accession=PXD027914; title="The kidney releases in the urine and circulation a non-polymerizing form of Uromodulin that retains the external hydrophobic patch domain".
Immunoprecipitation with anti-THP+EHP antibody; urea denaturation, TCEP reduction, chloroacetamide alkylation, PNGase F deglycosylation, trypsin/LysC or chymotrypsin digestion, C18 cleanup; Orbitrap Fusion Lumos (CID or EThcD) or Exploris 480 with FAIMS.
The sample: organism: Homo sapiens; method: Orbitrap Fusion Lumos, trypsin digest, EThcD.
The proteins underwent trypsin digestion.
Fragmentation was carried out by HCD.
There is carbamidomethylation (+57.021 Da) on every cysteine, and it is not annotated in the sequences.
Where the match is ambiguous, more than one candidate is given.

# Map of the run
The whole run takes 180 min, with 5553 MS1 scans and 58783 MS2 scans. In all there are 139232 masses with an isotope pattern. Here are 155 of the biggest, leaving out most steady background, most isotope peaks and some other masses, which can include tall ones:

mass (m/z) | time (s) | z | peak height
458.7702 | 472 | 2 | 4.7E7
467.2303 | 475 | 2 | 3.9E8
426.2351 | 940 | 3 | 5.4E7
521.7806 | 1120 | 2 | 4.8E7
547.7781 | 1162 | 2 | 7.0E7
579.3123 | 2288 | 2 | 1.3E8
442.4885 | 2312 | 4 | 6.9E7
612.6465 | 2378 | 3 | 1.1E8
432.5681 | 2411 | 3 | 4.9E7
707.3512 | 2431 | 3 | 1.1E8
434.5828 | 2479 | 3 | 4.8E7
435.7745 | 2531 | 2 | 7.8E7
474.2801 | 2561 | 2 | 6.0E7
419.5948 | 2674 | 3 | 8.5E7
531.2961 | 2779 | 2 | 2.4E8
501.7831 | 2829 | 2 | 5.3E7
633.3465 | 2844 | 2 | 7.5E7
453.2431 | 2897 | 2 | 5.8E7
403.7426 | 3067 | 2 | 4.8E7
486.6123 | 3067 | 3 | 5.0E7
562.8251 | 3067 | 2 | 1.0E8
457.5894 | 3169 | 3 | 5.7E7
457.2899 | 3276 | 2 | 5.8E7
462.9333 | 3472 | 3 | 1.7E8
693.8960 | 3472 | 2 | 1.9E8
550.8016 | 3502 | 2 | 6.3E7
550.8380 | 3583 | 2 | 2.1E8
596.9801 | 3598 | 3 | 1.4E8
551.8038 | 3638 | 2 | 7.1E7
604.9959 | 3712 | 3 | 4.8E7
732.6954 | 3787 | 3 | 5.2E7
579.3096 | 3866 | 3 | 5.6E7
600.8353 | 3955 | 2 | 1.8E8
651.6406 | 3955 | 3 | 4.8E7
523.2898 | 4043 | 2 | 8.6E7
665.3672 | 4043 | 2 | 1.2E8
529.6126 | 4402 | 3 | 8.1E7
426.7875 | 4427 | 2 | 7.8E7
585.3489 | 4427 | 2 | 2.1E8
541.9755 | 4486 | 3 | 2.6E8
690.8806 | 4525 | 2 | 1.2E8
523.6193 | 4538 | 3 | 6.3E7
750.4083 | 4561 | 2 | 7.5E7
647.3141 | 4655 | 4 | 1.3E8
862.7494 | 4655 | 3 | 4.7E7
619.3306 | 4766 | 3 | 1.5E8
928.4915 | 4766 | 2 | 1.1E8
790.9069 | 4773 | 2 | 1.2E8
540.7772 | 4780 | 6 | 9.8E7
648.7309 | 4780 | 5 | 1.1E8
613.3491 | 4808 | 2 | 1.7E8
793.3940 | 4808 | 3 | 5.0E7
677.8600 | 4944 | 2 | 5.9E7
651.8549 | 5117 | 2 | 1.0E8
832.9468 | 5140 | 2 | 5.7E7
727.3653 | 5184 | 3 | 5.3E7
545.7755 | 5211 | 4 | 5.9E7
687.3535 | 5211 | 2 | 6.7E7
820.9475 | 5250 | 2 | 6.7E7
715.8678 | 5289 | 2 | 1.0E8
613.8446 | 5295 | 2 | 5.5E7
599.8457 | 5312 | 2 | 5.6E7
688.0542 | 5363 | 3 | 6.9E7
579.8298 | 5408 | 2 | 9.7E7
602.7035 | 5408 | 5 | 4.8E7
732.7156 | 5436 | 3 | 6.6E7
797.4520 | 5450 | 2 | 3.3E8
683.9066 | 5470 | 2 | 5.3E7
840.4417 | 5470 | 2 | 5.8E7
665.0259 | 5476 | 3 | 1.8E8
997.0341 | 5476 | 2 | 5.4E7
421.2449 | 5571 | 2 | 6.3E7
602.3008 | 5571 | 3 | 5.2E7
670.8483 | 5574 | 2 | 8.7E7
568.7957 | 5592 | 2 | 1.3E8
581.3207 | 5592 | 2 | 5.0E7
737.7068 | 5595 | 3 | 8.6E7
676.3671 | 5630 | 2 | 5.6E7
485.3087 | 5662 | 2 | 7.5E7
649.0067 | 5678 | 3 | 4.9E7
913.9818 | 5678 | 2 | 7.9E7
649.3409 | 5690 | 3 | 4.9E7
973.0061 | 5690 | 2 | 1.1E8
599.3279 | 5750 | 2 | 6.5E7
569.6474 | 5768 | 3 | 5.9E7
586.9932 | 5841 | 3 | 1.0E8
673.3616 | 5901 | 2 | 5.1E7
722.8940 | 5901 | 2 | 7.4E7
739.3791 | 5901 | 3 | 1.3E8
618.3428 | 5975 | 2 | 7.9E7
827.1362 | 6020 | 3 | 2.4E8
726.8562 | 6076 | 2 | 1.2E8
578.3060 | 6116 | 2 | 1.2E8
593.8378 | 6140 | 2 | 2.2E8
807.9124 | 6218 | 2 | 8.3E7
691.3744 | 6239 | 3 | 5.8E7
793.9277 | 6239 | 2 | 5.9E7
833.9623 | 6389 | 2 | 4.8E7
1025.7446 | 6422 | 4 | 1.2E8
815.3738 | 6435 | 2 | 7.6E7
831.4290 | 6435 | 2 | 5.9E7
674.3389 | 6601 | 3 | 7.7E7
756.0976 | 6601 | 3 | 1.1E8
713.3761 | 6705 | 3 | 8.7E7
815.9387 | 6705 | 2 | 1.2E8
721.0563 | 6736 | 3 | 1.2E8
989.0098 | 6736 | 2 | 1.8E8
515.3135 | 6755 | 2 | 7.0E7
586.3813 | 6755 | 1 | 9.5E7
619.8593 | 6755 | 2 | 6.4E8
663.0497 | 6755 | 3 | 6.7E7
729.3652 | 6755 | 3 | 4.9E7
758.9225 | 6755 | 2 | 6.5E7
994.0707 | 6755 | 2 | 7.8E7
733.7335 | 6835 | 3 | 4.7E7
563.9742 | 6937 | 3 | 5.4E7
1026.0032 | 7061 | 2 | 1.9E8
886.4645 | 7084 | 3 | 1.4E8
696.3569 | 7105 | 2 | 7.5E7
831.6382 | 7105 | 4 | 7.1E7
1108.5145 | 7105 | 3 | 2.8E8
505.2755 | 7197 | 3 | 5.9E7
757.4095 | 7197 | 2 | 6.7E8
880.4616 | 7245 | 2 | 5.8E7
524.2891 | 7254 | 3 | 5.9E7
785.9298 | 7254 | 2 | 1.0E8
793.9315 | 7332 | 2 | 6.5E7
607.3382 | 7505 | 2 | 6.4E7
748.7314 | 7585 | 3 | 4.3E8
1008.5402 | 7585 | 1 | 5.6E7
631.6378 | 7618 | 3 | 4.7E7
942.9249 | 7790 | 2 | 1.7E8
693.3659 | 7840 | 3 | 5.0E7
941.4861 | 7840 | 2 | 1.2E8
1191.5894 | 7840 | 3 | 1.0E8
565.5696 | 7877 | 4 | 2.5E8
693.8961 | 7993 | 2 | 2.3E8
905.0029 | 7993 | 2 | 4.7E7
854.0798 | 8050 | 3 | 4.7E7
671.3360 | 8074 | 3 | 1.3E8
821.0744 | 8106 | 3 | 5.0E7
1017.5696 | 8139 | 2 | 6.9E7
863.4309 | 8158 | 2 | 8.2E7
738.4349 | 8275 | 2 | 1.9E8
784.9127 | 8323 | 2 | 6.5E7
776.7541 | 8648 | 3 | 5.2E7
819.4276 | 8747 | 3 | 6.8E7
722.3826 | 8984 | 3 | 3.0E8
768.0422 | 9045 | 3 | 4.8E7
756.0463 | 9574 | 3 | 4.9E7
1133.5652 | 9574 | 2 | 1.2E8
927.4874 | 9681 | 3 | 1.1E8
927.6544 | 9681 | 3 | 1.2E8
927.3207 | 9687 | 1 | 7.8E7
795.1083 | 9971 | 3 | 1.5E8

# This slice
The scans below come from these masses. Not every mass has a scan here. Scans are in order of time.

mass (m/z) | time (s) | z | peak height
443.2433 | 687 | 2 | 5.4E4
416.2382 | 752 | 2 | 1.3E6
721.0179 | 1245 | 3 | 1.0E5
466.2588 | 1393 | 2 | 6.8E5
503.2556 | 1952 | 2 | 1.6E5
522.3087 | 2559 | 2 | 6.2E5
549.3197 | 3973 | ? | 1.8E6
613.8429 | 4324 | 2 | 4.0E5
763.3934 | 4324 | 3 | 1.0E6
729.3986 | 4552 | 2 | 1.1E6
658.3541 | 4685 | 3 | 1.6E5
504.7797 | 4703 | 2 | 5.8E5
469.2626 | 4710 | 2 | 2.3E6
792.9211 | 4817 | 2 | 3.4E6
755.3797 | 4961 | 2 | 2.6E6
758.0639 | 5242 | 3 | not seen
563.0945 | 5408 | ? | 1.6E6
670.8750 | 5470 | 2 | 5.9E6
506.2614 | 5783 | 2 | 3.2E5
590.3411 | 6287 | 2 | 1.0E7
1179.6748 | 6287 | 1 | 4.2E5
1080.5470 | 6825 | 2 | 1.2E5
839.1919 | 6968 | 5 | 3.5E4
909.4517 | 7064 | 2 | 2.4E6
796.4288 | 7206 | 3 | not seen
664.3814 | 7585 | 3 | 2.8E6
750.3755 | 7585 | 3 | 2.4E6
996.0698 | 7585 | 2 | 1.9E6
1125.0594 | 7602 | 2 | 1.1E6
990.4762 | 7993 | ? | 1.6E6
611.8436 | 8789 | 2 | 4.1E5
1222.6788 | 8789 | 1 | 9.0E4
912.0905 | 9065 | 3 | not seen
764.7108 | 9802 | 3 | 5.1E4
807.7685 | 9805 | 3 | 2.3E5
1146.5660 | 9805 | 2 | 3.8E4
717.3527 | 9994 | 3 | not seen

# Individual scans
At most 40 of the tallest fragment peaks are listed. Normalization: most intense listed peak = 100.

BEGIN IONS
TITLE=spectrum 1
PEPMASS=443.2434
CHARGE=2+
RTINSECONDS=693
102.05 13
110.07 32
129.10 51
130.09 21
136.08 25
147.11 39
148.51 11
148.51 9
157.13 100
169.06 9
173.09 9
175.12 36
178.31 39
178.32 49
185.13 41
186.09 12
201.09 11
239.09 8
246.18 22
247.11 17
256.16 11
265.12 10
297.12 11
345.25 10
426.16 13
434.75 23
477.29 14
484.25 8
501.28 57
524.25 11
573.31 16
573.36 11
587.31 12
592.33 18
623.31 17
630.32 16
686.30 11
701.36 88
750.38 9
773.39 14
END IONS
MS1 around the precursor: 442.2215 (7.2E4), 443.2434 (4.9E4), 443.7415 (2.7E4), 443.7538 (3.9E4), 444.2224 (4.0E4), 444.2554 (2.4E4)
Labelled peaks: {"102.05": "Imm-E", "157.13": "a2", "175.12": "y1", "185.13": "b2", "256.16": "b3", "484.25": "y5-NH3", "501.28": "y5", "630.32": "y6", "701.36": "y7"}
Top candidate: LAAEPGATR
How sure: low
Lower-ranked matches: AIAEPTQR (very low)

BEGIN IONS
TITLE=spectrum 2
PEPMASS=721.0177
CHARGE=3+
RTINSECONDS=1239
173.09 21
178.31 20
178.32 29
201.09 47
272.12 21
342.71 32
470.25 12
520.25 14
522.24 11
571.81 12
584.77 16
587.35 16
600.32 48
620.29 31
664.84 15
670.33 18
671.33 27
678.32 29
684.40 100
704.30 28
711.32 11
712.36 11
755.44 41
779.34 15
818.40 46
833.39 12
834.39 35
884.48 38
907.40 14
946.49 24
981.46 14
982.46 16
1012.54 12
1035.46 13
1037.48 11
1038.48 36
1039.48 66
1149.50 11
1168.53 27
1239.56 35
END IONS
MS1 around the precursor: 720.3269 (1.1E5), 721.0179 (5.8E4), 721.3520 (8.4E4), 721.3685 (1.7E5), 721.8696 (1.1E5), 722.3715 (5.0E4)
Labelled peaks: {"342.71": "y6++", "522.24": "b5", "587.35": "y5", "684.40": "y6", "755.44": "y7", "779.34": "b7", "884.48": "y8", "907.40": "b8", "1012.54": "y9", "1035.46": "b9", "1149.50": "b10"}
Top candidate: ANQHAQEQQNQEAPPTLTR
How sure: high

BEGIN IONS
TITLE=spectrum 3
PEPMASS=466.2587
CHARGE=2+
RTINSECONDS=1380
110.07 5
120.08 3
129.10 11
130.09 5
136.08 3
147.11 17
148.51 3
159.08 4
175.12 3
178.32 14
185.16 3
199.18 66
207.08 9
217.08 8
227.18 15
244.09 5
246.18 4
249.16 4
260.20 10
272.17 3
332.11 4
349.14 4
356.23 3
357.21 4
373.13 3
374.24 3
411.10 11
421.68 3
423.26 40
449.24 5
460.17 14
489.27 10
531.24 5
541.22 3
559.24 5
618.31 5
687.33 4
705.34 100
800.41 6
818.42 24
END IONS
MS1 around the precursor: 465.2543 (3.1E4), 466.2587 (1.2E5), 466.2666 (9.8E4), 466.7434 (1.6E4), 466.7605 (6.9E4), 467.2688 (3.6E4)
Labelled peaks: {"129.10": "y1-H2O", "130.09": "y1-NH3", "147.11": "y1", "199.18": "a2", "217.08": "internal SE", "227.18": "b2", "244.09": "internal DQ", "246.18": "y2", "332.11": "internal SED", "356.23": "y3-H2O", "357.21": "y3-NH3", "373.13": "internal EDQ", "374.24": "y3", "460.17": "internal SEDQ", "489.27": "y4", "618.31": "y5", "687.33": "y6-H2O", "705.34": "y6", "800.41": "y7-H2O", "818.42": "y7"}
Top candidate: LLSEDQVK
How sure: high

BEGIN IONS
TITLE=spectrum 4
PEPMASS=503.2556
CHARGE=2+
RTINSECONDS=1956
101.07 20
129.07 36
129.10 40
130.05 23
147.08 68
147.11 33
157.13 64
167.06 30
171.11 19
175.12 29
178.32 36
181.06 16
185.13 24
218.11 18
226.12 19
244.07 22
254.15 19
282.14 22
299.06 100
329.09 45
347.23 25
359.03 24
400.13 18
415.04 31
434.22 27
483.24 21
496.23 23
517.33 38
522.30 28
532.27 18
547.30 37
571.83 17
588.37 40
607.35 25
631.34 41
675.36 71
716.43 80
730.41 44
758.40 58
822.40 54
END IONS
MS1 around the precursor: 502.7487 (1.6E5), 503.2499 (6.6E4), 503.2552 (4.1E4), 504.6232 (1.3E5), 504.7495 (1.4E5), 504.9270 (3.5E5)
Labelled peaks: {"129.10": "y1-H2O", "147.11": "y1", "329.09": "b3-H2O", "347.23": "y3", "400.13": "b4-H2O", "517.33": "y5", "588.37": "y6", "716.43": "y8"}
Top candidate: ECGAAGISLK
How sure: high

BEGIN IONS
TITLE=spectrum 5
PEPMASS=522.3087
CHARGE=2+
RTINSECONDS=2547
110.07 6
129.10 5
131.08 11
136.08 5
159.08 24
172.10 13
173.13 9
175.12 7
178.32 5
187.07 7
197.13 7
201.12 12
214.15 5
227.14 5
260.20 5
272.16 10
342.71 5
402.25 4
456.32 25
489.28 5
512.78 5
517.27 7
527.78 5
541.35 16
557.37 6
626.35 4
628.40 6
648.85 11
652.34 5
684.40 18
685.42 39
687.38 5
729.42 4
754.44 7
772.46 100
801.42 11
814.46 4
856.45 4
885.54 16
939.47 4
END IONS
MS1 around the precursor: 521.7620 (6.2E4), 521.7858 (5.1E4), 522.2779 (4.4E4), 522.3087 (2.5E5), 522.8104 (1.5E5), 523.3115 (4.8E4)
Labelled peaks: {"129.10": "y1-H2O", "131.08": "a2", "159.08": "b2", "173.13": "internal IS-CO", "197.13": "internal PV", "201.12": "internal IS", "260.20": "y2", "272.16": "b3", "456.32": "y4", "557.37": "y5", "628.40": "y6", "685.42": "y7", "754.44": "y8-H2O", "772.46": "y8", "885.54": "y9"}
Top candidate: SAISGATPVLK
How sure: high

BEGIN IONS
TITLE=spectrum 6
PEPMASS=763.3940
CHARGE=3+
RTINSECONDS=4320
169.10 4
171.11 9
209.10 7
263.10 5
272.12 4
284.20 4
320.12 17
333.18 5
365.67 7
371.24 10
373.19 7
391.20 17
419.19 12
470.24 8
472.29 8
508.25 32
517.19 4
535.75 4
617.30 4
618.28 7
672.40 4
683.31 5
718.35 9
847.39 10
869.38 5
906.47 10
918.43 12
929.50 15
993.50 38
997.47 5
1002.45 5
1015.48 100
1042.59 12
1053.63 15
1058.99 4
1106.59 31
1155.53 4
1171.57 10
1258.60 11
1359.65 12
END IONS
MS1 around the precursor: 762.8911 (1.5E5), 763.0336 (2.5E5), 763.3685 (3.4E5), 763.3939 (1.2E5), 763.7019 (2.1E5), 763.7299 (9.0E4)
Labelled peaks: {"209.10": "b2", "365.67": "b7++", "535.75": "b11-H2O++", "618.28": "b12++", "1053.63": "y10"}
Top candidate: HATEPGHVSTAM[Oxidation]PGNIVDVLVK
How sure: low
Probably mixed in: FDGVISSM[Oxidation]TVTPVR (2+, m/z 762.89): b2 263.10, b3 320.12, y3 371.24, b4 419.19, y4 472.29, y6 672.40, y8 906.47, y9 993.50, y10 1106.59

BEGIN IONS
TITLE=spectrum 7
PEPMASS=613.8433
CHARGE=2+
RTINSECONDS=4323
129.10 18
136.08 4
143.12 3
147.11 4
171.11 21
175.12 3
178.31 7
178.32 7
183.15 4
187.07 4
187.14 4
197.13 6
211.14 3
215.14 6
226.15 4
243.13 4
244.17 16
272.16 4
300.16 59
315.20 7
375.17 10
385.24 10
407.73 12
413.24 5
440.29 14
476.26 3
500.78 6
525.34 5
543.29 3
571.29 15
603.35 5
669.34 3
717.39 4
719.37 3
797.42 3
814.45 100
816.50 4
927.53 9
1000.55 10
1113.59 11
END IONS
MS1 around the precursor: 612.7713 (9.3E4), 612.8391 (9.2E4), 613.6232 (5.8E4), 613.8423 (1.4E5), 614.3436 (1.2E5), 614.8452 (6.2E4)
Labelled peaks: {"129.10": "y1-H2O", "136.08": "Imm-Y", "143.12": "a2", "147.11": "y1", "171.11": "b2", "183.15": "internal IP-CO", "187.07": "internal GE", "197.13": "internal PV", "211.14": "internal IP", "215.14": "internal EI-CO", "226.15": "y2-H2O", "243.13": "internal EI", "244.17": "y2", "272.16": "a3", "300.16": "b3", "375.17": "internal PNY", "385.24": "a4", "407.73": "y7++", "413.24": "b4", "440.29": "y4", "571.29": "internal PNYPV", "603.35": "y5", "717.39": "y6", "797.42": "y7-NH3", "814.45": "y7", "927.53": "y8", "1113.59": "y10"}
Top candidate: LGEIPNYPVPK
How sure: high

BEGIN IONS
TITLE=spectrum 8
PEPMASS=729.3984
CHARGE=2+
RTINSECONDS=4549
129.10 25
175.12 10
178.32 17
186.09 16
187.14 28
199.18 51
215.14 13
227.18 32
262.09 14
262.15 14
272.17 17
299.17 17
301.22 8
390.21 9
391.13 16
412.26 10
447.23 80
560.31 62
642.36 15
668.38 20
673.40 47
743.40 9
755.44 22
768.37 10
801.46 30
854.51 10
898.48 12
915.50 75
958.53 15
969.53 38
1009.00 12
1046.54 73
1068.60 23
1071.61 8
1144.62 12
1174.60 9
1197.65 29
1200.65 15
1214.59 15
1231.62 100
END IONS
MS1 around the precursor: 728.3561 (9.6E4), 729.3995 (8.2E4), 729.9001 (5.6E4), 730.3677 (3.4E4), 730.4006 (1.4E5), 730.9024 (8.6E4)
Labelled peaks: {"175.12": "y1", "186.09": "internal GQ", "199.18": "a2", "227.18": "b2", "262.15": "y2", "299.17": "internal LGQ", "390.21": "y3", "412.26": "b4", "447.23": "y4", "560.31": "y5", "673.40": "y6", "768.37": "b7-NH3", "801.46": "y7", "898.48": "b8", "915.50": "y8", "1046.54": "y9", "1174.60": "y10", "1214.59": "y11-NH3", "1231.62": "y11"}
Top candidate: ILGQMNQIIGQSR
How sure: high

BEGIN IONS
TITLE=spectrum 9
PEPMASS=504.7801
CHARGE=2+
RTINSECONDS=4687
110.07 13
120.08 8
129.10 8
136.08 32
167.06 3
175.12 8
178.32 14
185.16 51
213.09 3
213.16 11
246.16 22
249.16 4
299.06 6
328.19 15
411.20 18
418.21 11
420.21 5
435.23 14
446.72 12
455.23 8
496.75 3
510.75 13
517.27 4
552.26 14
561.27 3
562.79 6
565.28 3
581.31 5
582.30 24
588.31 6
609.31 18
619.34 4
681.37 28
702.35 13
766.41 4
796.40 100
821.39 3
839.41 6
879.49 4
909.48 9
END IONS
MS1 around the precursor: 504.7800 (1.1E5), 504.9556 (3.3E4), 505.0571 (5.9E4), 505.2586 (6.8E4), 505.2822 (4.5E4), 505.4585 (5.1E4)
Labelled peaks: {"120.08": "Imm-F", "136.08": "Imm-Y", "175.12": "y1", "185.16": "a2", "213.16": "b2", "328.19": "b3", "418.21": "y3-NH3", "435.23": "y3", "565.28": "y4-NH3", "582.30": "y4", "681.37": "y5", "796.40": "y6", "909.48": "y7"}
Top candidate: VIDVFPYR
How sure: high

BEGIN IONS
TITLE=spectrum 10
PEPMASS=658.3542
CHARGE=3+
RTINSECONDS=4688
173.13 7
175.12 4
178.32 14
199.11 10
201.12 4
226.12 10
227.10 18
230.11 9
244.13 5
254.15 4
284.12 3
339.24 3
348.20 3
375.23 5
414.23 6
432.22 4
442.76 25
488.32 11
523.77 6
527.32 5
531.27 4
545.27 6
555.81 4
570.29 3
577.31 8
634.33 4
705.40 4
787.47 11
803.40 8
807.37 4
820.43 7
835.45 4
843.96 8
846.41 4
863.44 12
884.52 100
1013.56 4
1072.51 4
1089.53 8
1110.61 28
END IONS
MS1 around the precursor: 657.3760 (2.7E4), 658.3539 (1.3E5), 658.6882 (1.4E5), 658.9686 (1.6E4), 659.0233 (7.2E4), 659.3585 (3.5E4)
Labelled peaks: -
Top candidate: no peptide assigned

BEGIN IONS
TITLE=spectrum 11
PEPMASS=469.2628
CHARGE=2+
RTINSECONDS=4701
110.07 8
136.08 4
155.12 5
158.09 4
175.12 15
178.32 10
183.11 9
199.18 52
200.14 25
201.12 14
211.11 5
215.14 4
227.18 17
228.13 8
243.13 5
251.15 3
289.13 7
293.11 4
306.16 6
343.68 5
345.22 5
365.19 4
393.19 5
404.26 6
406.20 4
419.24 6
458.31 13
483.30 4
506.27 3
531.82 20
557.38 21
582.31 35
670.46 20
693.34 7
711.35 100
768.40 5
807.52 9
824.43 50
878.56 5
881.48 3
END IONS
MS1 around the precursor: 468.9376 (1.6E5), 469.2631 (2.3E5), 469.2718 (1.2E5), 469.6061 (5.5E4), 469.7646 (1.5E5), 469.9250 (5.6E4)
Labelled peaks: {"136.08": "Imm-Y", "158.09": "y1-NH3", "175.12": "y1", "199.18": "a2", "215.14": "internal LE-CO", "227.18": "b2", "243.13": "internal LE", "289.13": "y2-NH3", "293.11": "internal EY", "306.16": "y2", "406.20": "internal LEY", "419.24": "y3", "582.31": "y4", "693.34": "y5-H2O", "711.35": "y5", "824.43": "y6"}
Top candidate: ILEYLMR
How sure: high

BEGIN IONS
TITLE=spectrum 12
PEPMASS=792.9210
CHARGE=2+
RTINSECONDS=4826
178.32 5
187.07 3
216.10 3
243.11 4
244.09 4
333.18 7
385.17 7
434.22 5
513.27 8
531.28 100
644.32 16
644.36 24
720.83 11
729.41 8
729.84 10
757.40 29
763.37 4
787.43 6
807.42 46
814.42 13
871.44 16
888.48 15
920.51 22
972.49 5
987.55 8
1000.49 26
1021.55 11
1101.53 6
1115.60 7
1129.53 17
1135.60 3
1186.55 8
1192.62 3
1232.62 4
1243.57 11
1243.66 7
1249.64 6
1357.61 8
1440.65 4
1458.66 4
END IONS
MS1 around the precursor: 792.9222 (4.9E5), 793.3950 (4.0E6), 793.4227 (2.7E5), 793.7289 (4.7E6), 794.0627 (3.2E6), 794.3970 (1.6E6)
Labelled peaks: {"243.11": "b3", "757.40": "y14++", "787.43": "y7", "871.44": "y8-NH3", "888.48": "y8", "987.55": "y9", "1115.60": "y10", "1243.66": "y11"}
Top candidate: ANGVQQVTGDLVLDR
How sure: high
Probably mixed in: IRNEMLGGEEGGNTLYIPTGEK (3+, m/z 793.39): y3 333.18, y4 434.22, y5 531.28, b5 644.32, y6 644.36, y7 807.42, b7 814.42, y8 920.51, b9 1000.49, y9 1021.55, b10 1129.53, y10 1135.60, b11 1186.55, y11 1192.62, b12 1243.57, y12 1249.64, b13 1357.61, b14 1458.66

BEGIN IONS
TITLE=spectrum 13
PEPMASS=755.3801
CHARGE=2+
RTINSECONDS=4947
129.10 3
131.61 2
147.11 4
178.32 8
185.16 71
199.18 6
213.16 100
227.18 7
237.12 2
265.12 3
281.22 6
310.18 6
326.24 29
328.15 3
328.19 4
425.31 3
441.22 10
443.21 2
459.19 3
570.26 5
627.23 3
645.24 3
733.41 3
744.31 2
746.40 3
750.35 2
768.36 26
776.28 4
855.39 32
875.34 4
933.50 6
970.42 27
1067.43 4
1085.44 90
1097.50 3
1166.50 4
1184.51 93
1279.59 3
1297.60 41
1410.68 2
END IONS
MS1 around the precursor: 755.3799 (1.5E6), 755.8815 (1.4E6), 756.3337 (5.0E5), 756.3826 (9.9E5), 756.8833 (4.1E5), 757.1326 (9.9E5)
Labelled peaks: {"129.10": "y1-H2O", "147.11": "y1", "185.16": "a2", "199.18": "internal LI-CO", "213.16": "b2", "227.18": "internal LI", "310.18": "y2", "326.24": "b3", "328.15": "internal PTE", "328.19": "internal IVD", "425.31": "b4", "441.22": "y3", "443.21": "internal IVDD", "459.19": "internal PTEM", "570.26": "y4", "750.35": "y6-H2O", "768.36": "y6", "855.39": "y7", "970.42": "y8", "1067.43": "y9-H2O", "1085.44": "y9", "1166.50": "y10-H2O", "1184.51": "y10", "1279.59": "y11-H2O", "1297.60": "y11", "1410.68": "y12"}
Top candidate: VLIVDDSPTEMYK
How sure: high

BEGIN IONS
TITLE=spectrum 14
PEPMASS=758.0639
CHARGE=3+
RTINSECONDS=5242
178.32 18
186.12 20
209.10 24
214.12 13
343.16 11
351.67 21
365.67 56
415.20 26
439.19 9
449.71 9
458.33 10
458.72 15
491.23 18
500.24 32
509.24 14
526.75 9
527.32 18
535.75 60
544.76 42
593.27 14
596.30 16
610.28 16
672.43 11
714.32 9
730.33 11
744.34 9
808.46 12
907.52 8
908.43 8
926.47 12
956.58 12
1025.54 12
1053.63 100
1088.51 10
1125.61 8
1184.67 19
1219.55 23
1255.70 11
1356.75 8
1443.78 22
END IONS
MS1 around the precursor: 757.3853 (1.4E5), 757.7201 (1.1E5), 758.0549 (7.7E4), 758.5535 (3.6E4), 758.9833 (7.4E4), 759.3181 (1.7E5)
Labelled peaks: {"209.10": "b2", "365.67": "b7++", "415.20": "b8++", "439.19": "b4", "449.71": "b9-H2O++", "458.33": "y4", "458.72": "b9++", "500.24": "b10-H2O++", "509.24": "b10++", "527.32": "y10++", "535.75": "b11-H2O++", "544.76": "b11++", "593.27": "b6", "596.30": "internal PGNIVD", "610.28": "b12++", "672.43": "y6", "730.33": "b7", "744.34": "b15++", "956.58": "y9", "1053.63": "y10", "1088.51": "b11", "1184.67": "y11", "1219.55": "b12", "1255.70": "y12", "1356.75": "y13", "1443.78": "y14"}
Top candidate: HATEPGHVSTAMPGNIVDVLVK
How sure: high

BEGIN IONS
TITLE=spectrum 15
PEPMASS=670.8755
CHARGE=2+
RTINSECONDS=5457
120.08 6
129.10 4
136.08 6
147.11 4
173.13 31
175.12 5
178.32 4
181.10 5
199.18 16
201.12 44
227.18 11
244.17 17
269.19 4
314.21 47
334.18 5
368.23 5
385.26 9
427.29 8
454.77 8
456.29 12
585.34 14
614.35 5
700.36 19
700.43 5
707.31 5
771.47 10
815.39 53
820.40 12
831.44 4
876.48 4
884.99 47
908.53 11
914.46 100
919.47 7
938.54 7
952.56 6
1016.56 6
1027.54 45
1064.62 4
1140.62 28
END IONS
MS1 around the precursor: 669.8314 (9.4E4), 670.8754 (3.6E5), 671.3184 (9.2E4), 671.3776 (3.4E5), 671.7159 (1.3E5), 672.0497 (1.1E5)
Labelled peaks: {"173.13": "a2", "175.12": "y1", "199.18": "internal IL-CO", "201.12": "b2", "227.18": "internal IL", "314.21": "b3", "368.23": "y3-NH3", "385.26": "y3", "427.29": "b4", "456.29": "y4", "585.34": "y5", "700.36": "y6", "815.39": "y7", "914.46": "y8", "1027.54": "y9", "1140.62": "y10"}
Top candidate: SILIVDDEAPIR
How sure: high

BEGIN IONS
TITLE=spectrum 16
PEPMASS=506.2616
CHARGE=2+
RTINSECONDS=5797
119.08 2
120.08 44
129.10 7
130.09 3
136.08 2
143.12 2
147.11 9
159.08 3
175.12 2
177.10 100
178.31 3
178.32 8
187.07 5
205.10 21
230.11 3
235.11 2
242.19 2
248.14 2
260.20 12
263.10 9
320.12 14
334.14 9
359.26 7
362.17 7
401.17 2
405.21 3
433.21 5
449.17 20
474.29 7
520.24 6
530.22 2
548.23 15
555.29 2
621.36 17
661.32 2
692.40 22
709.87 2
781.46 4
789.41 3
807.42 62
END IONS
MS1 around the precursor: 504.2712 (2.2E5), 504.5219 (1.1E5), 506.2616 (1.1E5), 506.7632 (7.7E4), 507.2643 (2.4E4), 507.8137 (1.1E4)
Labelled peaks: {"120.08": "Imm-F", "129.10": "y1-H2O", "130.09": "y1-NH3", "147.11": "y1", "159.08": "internal DA-CO", "177.10": "a2", "187.07": "internal DA", "205.10": "b2", "235.11": "internal FD-CO", "242.19": "y2-H2O", "260.20": "y2", "263.10": "internal FD", "320.12": "b3", "334.14": "internal FDA", "359.26": "y3", "362.17": "internal FDV", "433.21": "internal AFDV", "449.17": "internal DAFD", "474.29": "y4", "621.36": "y5", "692.40": "y6", "789.41": "y7-H2O", "807.42": "y7"}
Top candidate: GFDAFDVIK
How sure: high

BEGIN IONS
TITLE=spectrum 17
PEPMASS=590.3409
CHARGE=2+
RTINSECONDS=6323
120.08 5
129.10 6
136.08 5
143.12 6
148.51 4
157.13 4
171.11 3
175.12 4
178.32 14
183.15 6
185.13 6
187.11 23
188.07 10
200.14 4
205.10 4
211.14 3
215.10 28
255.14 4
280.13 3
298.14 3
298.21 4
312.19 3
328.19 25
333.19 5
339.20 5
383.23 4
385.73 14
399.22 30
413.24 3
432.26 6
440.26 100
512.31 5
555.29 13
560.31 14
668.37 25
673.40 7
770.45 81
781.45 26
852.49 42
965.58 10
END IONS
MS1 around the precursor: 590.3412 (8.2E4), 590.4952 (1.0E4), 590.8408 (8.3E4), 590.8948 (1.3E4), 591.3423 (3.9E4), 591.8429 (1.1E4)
Labelled peaks: {"157.13": "internal IA-CO", "175.12": "y1", "185.13": "internal IA", "187.11": "a2", "215.10": "b2", "255.14": "y2-NH3", "298.21": "internal IAI", "328.19": "b3", "399.22": "b4", "413.24": "internal AILD", "440.26": "y4", "512.31": "b5", "555.29": "y5", "668.37": "y6", "781.45": "y7", "852.49": "y8", "965.58": "y9"}
Top candidate: DVIAILDPAPR
How sure: high

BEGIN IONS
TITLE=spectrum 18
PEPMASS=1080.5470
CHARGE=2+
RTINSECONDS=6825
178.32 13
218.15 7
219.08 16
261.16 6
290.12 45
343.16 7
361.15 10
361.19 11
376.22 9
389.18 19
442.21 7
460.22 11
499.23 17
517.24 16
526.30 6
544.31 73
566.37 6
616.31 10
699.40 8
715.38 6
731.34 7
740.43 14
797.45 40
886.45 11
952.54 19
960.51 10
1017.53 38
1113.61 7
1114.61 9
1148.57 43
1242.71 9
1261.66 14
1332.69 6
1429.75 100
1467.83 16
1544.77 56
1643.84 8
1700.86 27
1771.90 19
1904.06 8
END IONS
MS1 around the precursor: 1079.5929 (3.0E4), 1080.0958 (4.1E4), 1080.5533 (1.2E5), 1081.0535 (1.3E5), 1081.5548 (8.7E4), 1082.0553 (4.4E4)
Labelled peaks: {"219.08": "b2", "290.12": "b3", "343.16": "internal AGVD", "361.19": "a4", "376.22": "y3", "389.18": "b4", "442.21": "b5-H2O", "460.22": "b5", "499.23": "b6-H2O", "517.24": "b6", "526.30": "y5-H2O", "544.31": "y5", "616.31": "b7", "715.38": "y14++", "731.34": "b8", "740.43": "y7", "797.45": "y8", "886.45": "y18++", "960.51": "y9", "1017.53": "y10", "1148.57": "y11", "1261.66": "y12", "1332.69": "y13", "1429.75": "y14", "1544.77": "y15", "1643.84": "y16", "1700.86": "y17", "1771.90": "y18"}
Top candidate: SMAVAGVDPAIMGYGPVPATQK
How sure: high

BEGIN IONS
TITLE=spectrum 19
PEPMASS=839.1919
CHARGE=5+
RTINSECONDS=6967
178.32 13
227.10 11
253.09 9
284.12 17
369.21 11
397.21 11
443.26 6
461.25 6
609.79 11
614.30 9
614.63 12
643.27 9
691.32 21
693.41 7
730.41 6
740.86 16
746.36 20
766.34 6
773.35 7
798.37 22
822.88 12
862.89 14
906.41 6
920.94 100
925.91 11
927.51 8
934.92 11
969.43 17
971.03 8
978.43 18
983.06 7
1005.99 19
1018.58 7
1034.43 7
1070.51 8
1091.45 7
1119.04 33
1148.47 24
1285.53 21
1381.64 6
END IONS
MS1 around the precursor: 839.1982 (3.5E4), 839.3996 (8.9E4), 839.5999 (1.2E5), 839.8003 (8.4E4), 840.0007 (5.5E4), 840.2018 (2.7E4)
Labelled peaks: {"227.10": "internal PE", "253.09": "b2", "284.12": "internal PEG", "397.21": "internal PEGL", "443.26": "internal PVVF", "461.25": "y4", "609.79": "b11++", "614.30": "y18+++", "614.63": "y18+++ 13C", "643.27": "y13++", "691.32": "b12++", "693.41": "internal PVVFIH", "740.86": "b13++", "746.36": "y22+++", "766.34": "b7", "773.35": "y15++", "798.37": "b14++", "822.88": "y16++", "862.89": "b15++", "906.41": "b16++", "920.94": "y18++", "925.91": "b17-H2O++", "934.92": "b17++", "969.43": "b18-H2O++", "978.43": "b18++", "1005.99": "y20++", "1034.43": "y10", "1070.51": "y21++", "1091.45": "y11", "1119.04": "y22++", "1148.47": "y12", "1285.53": "y13", "1381.64": "b12"}
Top candidate: HDLAVDDTHTLYVDESGSPEGLPVVFIHGGPGSGCDAQSR
How sure: high

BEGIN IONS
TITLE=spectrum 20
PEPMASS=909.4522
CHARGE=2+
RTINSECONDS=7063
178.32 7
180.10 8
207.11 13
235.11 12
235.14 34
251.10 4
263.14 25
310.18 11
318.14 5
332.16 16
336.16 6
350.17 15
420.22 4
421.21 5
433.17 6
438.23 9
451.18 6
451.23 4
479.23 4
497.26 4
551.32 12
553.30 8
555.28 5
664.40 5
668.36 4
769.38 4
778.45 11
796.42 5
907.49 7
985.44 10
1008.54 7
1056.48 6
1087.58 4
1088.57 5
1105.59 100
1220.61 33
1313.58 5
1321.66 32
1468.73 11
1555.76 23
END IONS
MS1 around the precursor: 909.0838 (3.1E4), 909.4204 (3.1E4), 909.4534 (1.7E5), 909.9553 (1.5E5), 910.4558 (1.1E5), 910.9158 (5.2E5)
Labelled peaks: {"207.11": "internal SF-CO", "235.11": "internal SF", "235.14": "a2", "251.10": "internal YS", "263.14": "b2", "310.18": "y2", "318.14": "internal SFT-H2O", "332.16": "b3-H2O", "336.16": "internal SFT", "350.17": "b3", "420.22": "y3-H2O", "421.21": "y3-NH3", "438.23": "y3", "451.18": "internal SFTD", "479.23": "b4-H2O", "551.32": "y4", "553.30": "y9++", "555.28": "internal PTENL", "664.40": "y5", "668.36": "internal PTENLL", "769.38": "y13-H2O++", "778.45": "y6", "907.49": "y7", "1008.54": "y8", "1087.58": "y9-H2O", "1088.57": "y9-NH3", "1105.59": "y9", "1220.61": "y10", "1321.66": "y11", "1468.73": "y12", "1555.76": "y13"}
Top candidate: VYSFTDPTENLLQYK
How sure: high

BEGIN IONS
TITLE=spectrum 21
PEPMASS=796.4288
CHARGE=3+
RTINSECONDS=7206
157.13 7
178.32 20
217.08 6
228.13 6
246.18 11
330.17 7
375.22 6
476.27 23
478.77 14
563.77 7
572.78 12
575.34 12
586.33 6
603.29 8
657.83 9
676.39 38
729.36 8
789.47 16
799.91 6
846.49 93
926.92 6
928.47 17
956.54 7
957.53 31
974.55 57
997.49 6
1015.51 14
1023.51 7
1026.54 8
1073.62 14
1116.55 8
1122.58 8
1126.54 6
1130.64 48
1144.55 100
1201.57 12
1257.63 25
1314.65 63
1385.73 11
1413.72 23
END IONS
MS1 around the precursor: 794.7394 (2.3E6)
Labelled peaks: {"217.08": "internal ES", "228.13": "internal VQ", "246.18": "y2", "330.17": "internal ESL", "375.22": "y3", "476.27": "y4", "478.77": "y9-H2O++", "563.77": "b10-H2O++", "572.78": "b10++", "575.34": "y5", "657.83": "b12++", "676.39": "y6", "789.47": "y7", "799.91": "b15++", "846.49": "y8", "928.47": "b8", "956.54": "y9-H2O", "957.53": "y9-NH3", "974.55": "y9", "997.49": "b9-H2O", "1015.51": "b9", "1073.62": "y10", "1116.55": "a10", "1126.54": "b10-H2O", "1130.64": "y11", "1144.55": "b10", "1257.63": "b11", "1314.65": "b12", "1385.73": "a13", "1413.72": "b13"}
Top candidate: LDDVRESLSEIGVQGITVTEVK
How sure: high

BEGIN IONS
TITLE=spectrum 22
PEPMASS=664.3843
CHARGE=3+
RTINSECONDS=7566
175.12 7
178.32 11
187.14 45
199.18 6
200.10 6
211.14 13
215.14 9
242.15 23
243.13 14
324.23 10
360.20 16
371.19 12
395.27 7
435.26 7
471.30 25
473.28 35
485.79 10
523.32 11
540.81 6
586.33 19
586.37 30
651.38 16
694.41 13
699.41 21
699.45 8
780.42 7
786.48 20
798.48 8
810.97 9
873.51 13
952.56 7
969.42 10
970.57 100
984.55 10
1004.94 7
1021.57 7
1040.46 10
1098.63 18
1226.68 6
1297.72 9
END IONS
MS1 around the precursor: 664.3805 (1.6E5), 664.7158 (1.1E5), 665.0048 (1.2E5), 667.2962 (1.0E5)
Labelled peaks: {"175.12": "y1", "200.10": "internal AQ", "211.14": "internal PL", "215.14": "internal LE-CO", "242.15": "b3", "243.13": "internal LE", "324.23": "internal PLL", "360.20": "y3", "371.19": "b4", "395.27": "internal PLLA", "473.28": "y4", "485.79": "y9++", "523.32": "internal PLLAQ", "540.81": "y10-H2O++", "586.37": "y5", "651.38": "internal PLLAQQ", "694.41": "b7", "699.45": "y6", "786.48": "y7", "810.97": "y15++", "873.51": "y8", "952.56": "y9-H2O", "970.57": "y9", "1021.57": "b10", "1098.63": "y10", "1226.68": "y11", "1297.72": "y12"}
Top candidate: GALEPLLAQQPSSLIIANR
How sure: high

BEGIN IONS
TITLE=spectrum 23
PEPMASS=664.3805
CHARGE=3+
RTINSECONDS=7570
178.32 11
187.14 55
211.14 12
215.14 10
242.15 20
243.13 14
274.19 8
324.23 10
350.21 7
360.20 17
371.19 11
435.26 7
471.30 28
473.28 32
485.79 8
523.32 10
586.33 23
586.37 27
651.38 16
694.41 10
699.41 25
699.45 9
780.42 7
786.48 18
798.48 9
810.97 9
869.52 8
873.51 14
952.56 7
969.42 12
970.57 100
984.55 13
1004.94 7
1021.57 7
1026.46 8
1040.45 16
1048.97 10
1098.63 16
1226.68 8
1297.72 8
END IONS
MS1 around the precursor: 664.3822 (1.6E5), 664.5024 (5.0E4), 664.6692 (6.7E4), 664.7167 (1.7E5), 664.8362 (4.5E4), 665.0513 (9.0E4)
The same precursor as scan 22 and at about the same time. Recurring here: scan 22's y7, y8, y9, y9++, y10, y11, y12 and y15++.
Labelled peaks: {"211.14": "internal PL", "215.14": "internal LE-CO", "242.15": "b3", "243.13": "internal LE", "324.23": "internal PLL", "360.20": "y3", "371.19": "b4", "473.28": "y4", "485.79": "y9++", "523.32": "internal PLLAQ", "586.37": "y5", "651.38": "internal PLLAQQ", "694.41": "b7", "699.45": "y6", "786.48": "y7", "810.97": "y15++", "873.51": "y8", "952.56": "y9-H2O", "970.57": "y9", "1021.57": "b10", "1098.63": "y10", "1226.68": "y11", "1297.72": "y12"}
Top candidate: GALEPLLAQQPSSLIIANR
How sure: high

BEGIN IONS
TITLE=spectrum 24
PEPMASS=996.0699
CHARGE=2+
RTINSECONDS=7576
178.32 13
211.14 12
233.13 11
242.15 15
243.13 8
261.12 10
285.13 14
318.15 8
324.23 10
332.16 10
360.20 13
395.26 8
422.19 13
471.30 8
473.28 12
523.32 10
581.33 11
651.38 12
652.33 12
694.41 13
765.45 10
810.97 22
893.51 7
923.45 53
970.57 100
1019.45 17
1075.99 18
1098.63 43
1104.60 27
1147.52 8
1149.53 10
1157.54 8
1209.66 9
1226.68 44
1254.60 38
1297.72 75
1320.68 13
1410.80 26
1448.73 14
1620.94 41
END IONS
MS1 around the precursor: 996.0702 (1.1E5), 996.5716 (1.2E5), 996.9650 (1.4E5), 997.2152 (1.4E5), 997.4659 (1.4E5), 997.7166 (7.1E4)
The same neutral mass as scan 23, at another charge and at about the same time. Recurring here: scan 23's b7, y3, y4, y9, y10, y11, y12 and y15++.
Labelled peaks: {"211.14": "internal PL", "242.15": "b3", "243.13": "internal LE", "324.23": "internal PLL", "360.20": "y3", "395.26": "internal PLLA", "473.28": "y4", "523.32": "internal PLLAQ", "581.33": "b6", "651.38": "internal PLLAQQ", "694.41": "b7", "765.45": "b8", "810.97": "y15++", "893.51": "b9", "970.57": "y9", "1098.63": "y10", "1209.66": "y11-NH3", "1226.68": "y11", "1297.72": "y12", "1410.80": "y13", "1620.94": "y15"}
Top candidate: GALEPLLAQQPSSLIIANR
How sure: high
Probably mixed in: FHHISTDEVYGDLHGVDDLFTETTPYAPSSPYSASK (4+, m/z 996.71): b2 285.13, b3 422.19, y6 652.33, y9 923.45, y11 1157.54, y12 1254.60

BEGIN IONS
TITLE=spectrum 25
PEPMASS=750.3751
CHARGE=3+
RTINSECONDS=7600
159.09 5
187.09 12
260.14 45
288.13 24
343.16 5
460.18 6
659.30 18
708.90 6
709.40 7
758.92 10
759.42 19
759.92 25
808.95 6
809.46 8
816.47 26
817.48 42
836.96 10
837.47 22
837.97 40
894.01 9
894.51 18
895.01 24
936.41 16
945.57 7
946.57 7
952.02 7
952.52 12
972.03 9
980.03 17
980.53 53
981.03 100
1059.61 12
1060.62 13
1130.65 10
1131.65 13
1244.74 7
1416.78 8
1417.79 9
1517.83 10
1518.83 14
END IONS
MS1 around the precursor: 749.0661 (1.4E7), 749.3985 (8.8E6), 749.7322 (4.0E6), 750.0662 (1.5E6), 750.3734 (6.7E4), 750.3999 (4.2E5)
Labelled peaks: {"187.09": "y3-H2O++", "659.30": "y6", "936.41": "y9"}
Top candidate: AGFIALAPDGLTSVGGYPGNDEK
How sure: low

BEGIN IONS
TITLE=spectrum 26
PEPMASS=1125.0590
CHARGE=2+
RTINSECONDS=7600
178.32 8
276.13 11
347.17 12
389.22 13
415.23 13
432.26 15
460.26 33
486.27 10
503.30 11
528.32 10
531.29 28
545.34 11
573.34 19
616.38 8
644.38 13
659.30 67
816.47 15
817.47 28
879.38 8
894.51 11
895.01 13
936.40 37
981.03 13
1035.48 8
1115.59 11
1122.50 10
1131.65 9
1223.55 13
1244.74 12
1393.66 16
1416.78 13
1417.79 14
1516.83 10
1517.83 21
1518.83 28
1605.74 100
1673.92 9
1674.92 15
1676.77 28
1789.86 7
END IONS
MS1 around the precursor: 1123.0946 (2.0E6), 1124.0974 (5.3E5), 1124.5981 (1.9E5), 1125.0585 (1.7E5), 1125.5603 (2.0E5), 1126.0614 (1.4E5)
Labelled peaks: {"276.13": "b3", "389.22": "b4", "432.26": "a5", "460.26": "b5", "545.34": "a6", "573.34": "b6", "616.38": "a7", "644.38": "b7", "659.30": "y6", "879.38": "y8", "936.40": "y9", "1035.48": "y10", "1122.50": "y11", "1223.55": "y12", "1393.66": "y14", "1605.74": "y16", "1676.77": "y17", "1789.86": "y18"}
Top candidate: AGFIALAPDGLTSVGGYPGNDEK
How sure: high

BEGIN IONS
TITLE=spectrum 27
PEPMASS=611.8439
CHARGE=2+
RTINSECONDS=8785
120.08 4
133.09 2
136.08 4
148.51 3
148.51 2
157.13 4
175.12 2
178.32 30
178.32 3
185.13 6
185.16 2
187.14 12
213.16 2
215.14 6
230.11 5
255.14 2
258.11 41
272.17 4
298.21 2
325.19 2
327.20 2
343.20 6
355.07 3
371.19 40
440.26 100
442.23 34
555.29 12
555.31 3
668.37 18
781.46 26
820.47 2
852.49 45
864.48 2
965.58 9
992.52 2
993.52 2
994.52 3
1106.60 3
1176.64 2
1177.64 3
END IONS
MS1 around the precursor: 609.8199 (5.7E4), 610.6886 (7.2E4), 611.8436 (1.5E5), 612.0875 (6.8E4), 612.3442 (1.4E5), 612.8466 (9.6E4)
Compared with scan 17, this peptide measures about 43.01 Da heavier. Recurring here: that scan's y1, y4, y5, y6, y7, y8 and y9. Moved by the same mass: that scan's b2 to 258.11, b3 to 371.19, b4 to 442.23, b5 to 555.31.
Labelled peaks: {"157.13": "internal IA-CO", "175.12": "y1", "185.13": "internal IA", "185.16": "internal VI-CO", "213.16": "internal VI", "230.11": "a2", "255.14": "y2-NH3", "258.11": "b2", "272.17": "y2", "298.21": "internal IAI", "343.20": "a3", "371.19": "b3", "440.26": "y4", "442.23": "b4", "555.29": "y5", "555.31": "b5", "668.37": "y6", "781.46": "y7", "852.49": "y8", "965.58": "y9"}
Top candidate: [Carbamyl]-DVIAILDPAPR
How sure: fairly high

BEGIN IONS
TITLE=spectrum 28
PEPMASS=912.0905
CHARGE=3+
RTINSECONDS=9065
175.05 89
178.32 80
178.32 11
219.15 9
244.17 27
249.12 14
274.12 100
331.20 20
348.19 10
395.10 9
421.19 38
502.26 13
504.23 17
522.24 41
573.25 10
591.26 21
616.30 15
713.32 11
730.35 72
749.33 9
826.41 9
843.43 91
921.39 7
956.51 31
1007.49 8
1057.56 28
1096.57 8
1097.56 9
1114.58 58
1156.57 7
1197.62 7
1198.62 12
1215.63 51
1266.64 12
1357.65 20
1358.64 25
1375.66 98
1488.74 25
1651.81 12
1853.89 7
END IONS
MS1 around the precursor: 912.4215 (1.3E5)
Labelled peaks: -
Top candidate: no reliable match

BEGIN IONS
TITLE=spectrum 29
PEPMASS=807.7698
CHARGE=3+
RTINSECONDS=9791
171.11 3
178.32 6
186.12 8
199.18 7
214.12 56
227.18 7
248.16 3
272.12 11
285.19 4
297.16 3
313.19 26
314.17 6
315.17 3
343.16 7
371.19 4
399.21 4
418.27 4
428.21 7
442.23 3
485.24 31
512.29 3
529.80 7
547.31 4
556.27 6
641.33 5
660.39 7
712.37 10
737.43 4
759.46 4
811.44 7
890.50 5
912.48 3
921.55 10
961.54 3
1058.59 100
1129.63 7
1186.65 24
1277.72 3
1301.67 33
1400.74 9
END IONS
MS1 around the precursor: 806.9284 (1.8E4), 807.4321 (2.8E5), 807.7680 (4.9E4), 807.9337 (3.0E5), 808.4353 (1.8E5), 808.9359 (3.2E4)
Labelled peaks: {"199.18": "a2", "227.18": "b2", "737.43": "y7", "921.55": "y9", "1277.72": "y12"}
Top candidate: ILLDDTTSDGLDQIIATLAAHPK
How sure: low

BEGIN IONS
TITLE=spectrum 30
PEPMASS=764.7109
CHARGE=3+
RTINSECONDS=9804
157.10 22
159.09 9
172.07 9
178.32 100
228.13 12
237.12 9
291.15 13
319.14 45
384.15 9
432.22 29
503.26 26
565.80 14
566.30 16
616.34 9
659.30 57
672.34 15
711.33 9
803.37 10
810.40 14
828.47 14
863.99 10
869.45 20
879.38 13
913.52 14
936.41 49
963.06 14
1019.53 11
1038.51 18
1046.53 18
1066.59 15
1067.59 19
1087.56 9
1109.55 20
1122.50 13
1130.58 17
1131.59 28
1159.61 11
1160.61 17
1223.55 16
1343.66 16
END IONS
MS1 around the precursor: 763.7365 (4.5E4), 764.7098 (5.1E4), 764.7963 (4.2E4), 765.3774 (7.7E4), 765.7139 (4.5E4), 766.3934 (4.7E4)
Against scan 26, this peptide measures about 43.01 Da heavier. Shared peaks include scan 26's y6, y8, y9, y11 and y12. Shifted by that mass: scan 26's b3 to 319.14, b4 to 432.22, b5 to 503.26, b6 to 616.34.
Labelled peaks: {"172.07": "b2", "291.15": "a3", "319.14": "b3", "384.15": "internal PGND", "432.22": "b4", "503.26": "b5", "616.34": "b6", "659.30": "y6", "803.37": "y16++", "879.38": "y8", "936.41": "y9", "1122.50": "y11", "1223.55": "y12"}
Top candidate: [Carbamyl]-AGFIALAPDGLTSVGGYPGNDEK
How sure: fairly high

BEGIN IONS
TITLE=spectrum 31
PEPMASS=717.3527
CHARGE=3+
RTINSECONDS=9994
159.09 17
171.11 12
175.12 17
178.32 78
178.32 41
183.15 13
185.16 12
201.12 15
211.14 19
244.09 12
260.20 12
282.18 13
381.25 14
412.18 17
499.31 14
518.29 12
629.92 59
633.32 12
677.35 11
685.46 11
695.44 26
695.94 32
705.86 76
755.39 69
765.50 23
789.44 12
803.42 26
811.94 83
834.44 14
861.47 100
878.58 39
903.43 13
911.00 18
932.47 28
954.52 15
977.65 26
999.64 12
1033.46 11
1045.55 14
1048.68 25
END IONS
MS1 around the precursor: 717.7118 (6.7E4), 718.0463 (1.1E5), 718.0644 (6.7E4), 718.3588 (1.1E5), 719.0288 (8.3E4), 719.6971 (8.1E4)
Labelled peaks: {"159.09": "Imm-W", "201.12": "y2-NH3", "518.29": "y6", "633.32": "y7", "803.42": "y9", "932.47": "y10", "1033.46": "b9", "1045.55": "y11"}
Top candidate: SGWAQMLQMAIEGLDGVGSAK at M+1
How sure: fairly high

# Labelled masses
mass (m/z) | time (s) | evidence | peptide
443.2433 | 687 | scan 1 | LAAEPGATR (only a guess)
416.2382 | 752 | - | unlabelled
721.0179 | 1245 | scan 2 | ANQHAQEQQNQEAPPTLTR
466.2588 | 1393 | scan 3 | LLSEDQVK
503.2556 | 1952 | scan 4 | ECGAAGISLK
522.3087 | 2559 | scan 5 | SAISGATPVLK
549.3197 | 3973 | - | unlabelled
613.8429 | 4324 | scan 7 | LGEIPNYPVPK
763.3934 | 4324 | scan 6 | HATEPGHVSTAM[Oxidation]PGNIVDVLVK (uncertain)
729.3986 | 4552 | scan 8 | ILGQMNQIIGQSR
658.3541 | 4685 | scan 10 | unlabelled
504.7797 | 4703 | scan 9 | VIDVFPYR
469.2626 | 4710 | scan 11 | ILEYLMR
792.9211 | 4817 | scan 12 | ANGVQQVTGDLVLDR
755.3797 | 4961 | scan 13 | VLIVDDSPTEMYK
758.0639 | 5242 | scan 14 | HATEPGHVSTAMPGNIVDVLVK
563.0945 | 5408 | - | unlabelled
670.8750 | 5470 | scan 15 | SILIVDDEAPIR
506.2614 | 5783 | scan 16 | GFDAFDVIK
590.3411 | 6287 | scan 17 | DVIAILDPAPR
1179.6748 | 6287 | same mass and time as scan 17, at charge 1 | DVIAILDPAPR
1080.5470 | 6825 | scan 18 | SMAVAGVDPAIMGYGPVPATQK
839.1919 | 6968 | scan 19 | HDLAVDDTHTLYVDESGSPEGLPVVFIHGGPGSGCDAQSR
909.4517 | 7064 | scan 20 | VYSFTDPTENLLQYK
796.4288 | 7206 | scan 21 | LDDVRESLSEIGVQGITVTEVK
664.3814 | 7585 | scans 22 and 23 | GALEPLLAQQPSSLIIANR
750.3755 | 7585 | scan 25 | AGFIALAPDGLTSVGGYPGNDEK (uncertain)
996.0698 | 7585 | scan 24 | GALEPLLAQQPSSLIIANR
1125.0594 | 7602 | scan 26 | AGFIALAPDGLTSVGGYPGNDEK
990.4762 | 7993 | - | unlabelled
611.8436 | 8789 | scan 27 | [Carbamyl]-DVIAILDPAPR
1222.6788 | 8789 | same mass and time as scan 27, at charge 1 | [Carbamyl]-DVIAILDPAPR
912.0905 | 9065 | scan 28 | unlabelled
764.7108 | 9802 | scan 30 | [Carbamyl]-AGFIALAPDGLTSVGGYPGNDEK
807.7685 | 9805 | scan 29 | ILLDDTTSDGLDQIIATLAAHPK (uncertain)
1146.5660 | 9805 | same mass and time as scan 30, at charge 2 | [Carbamyl]-AGFIALAPDGLTSVGGYPGNDEK
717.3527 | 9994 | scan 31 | SGWAQMLQMAIEGLDGVGSAK at M+1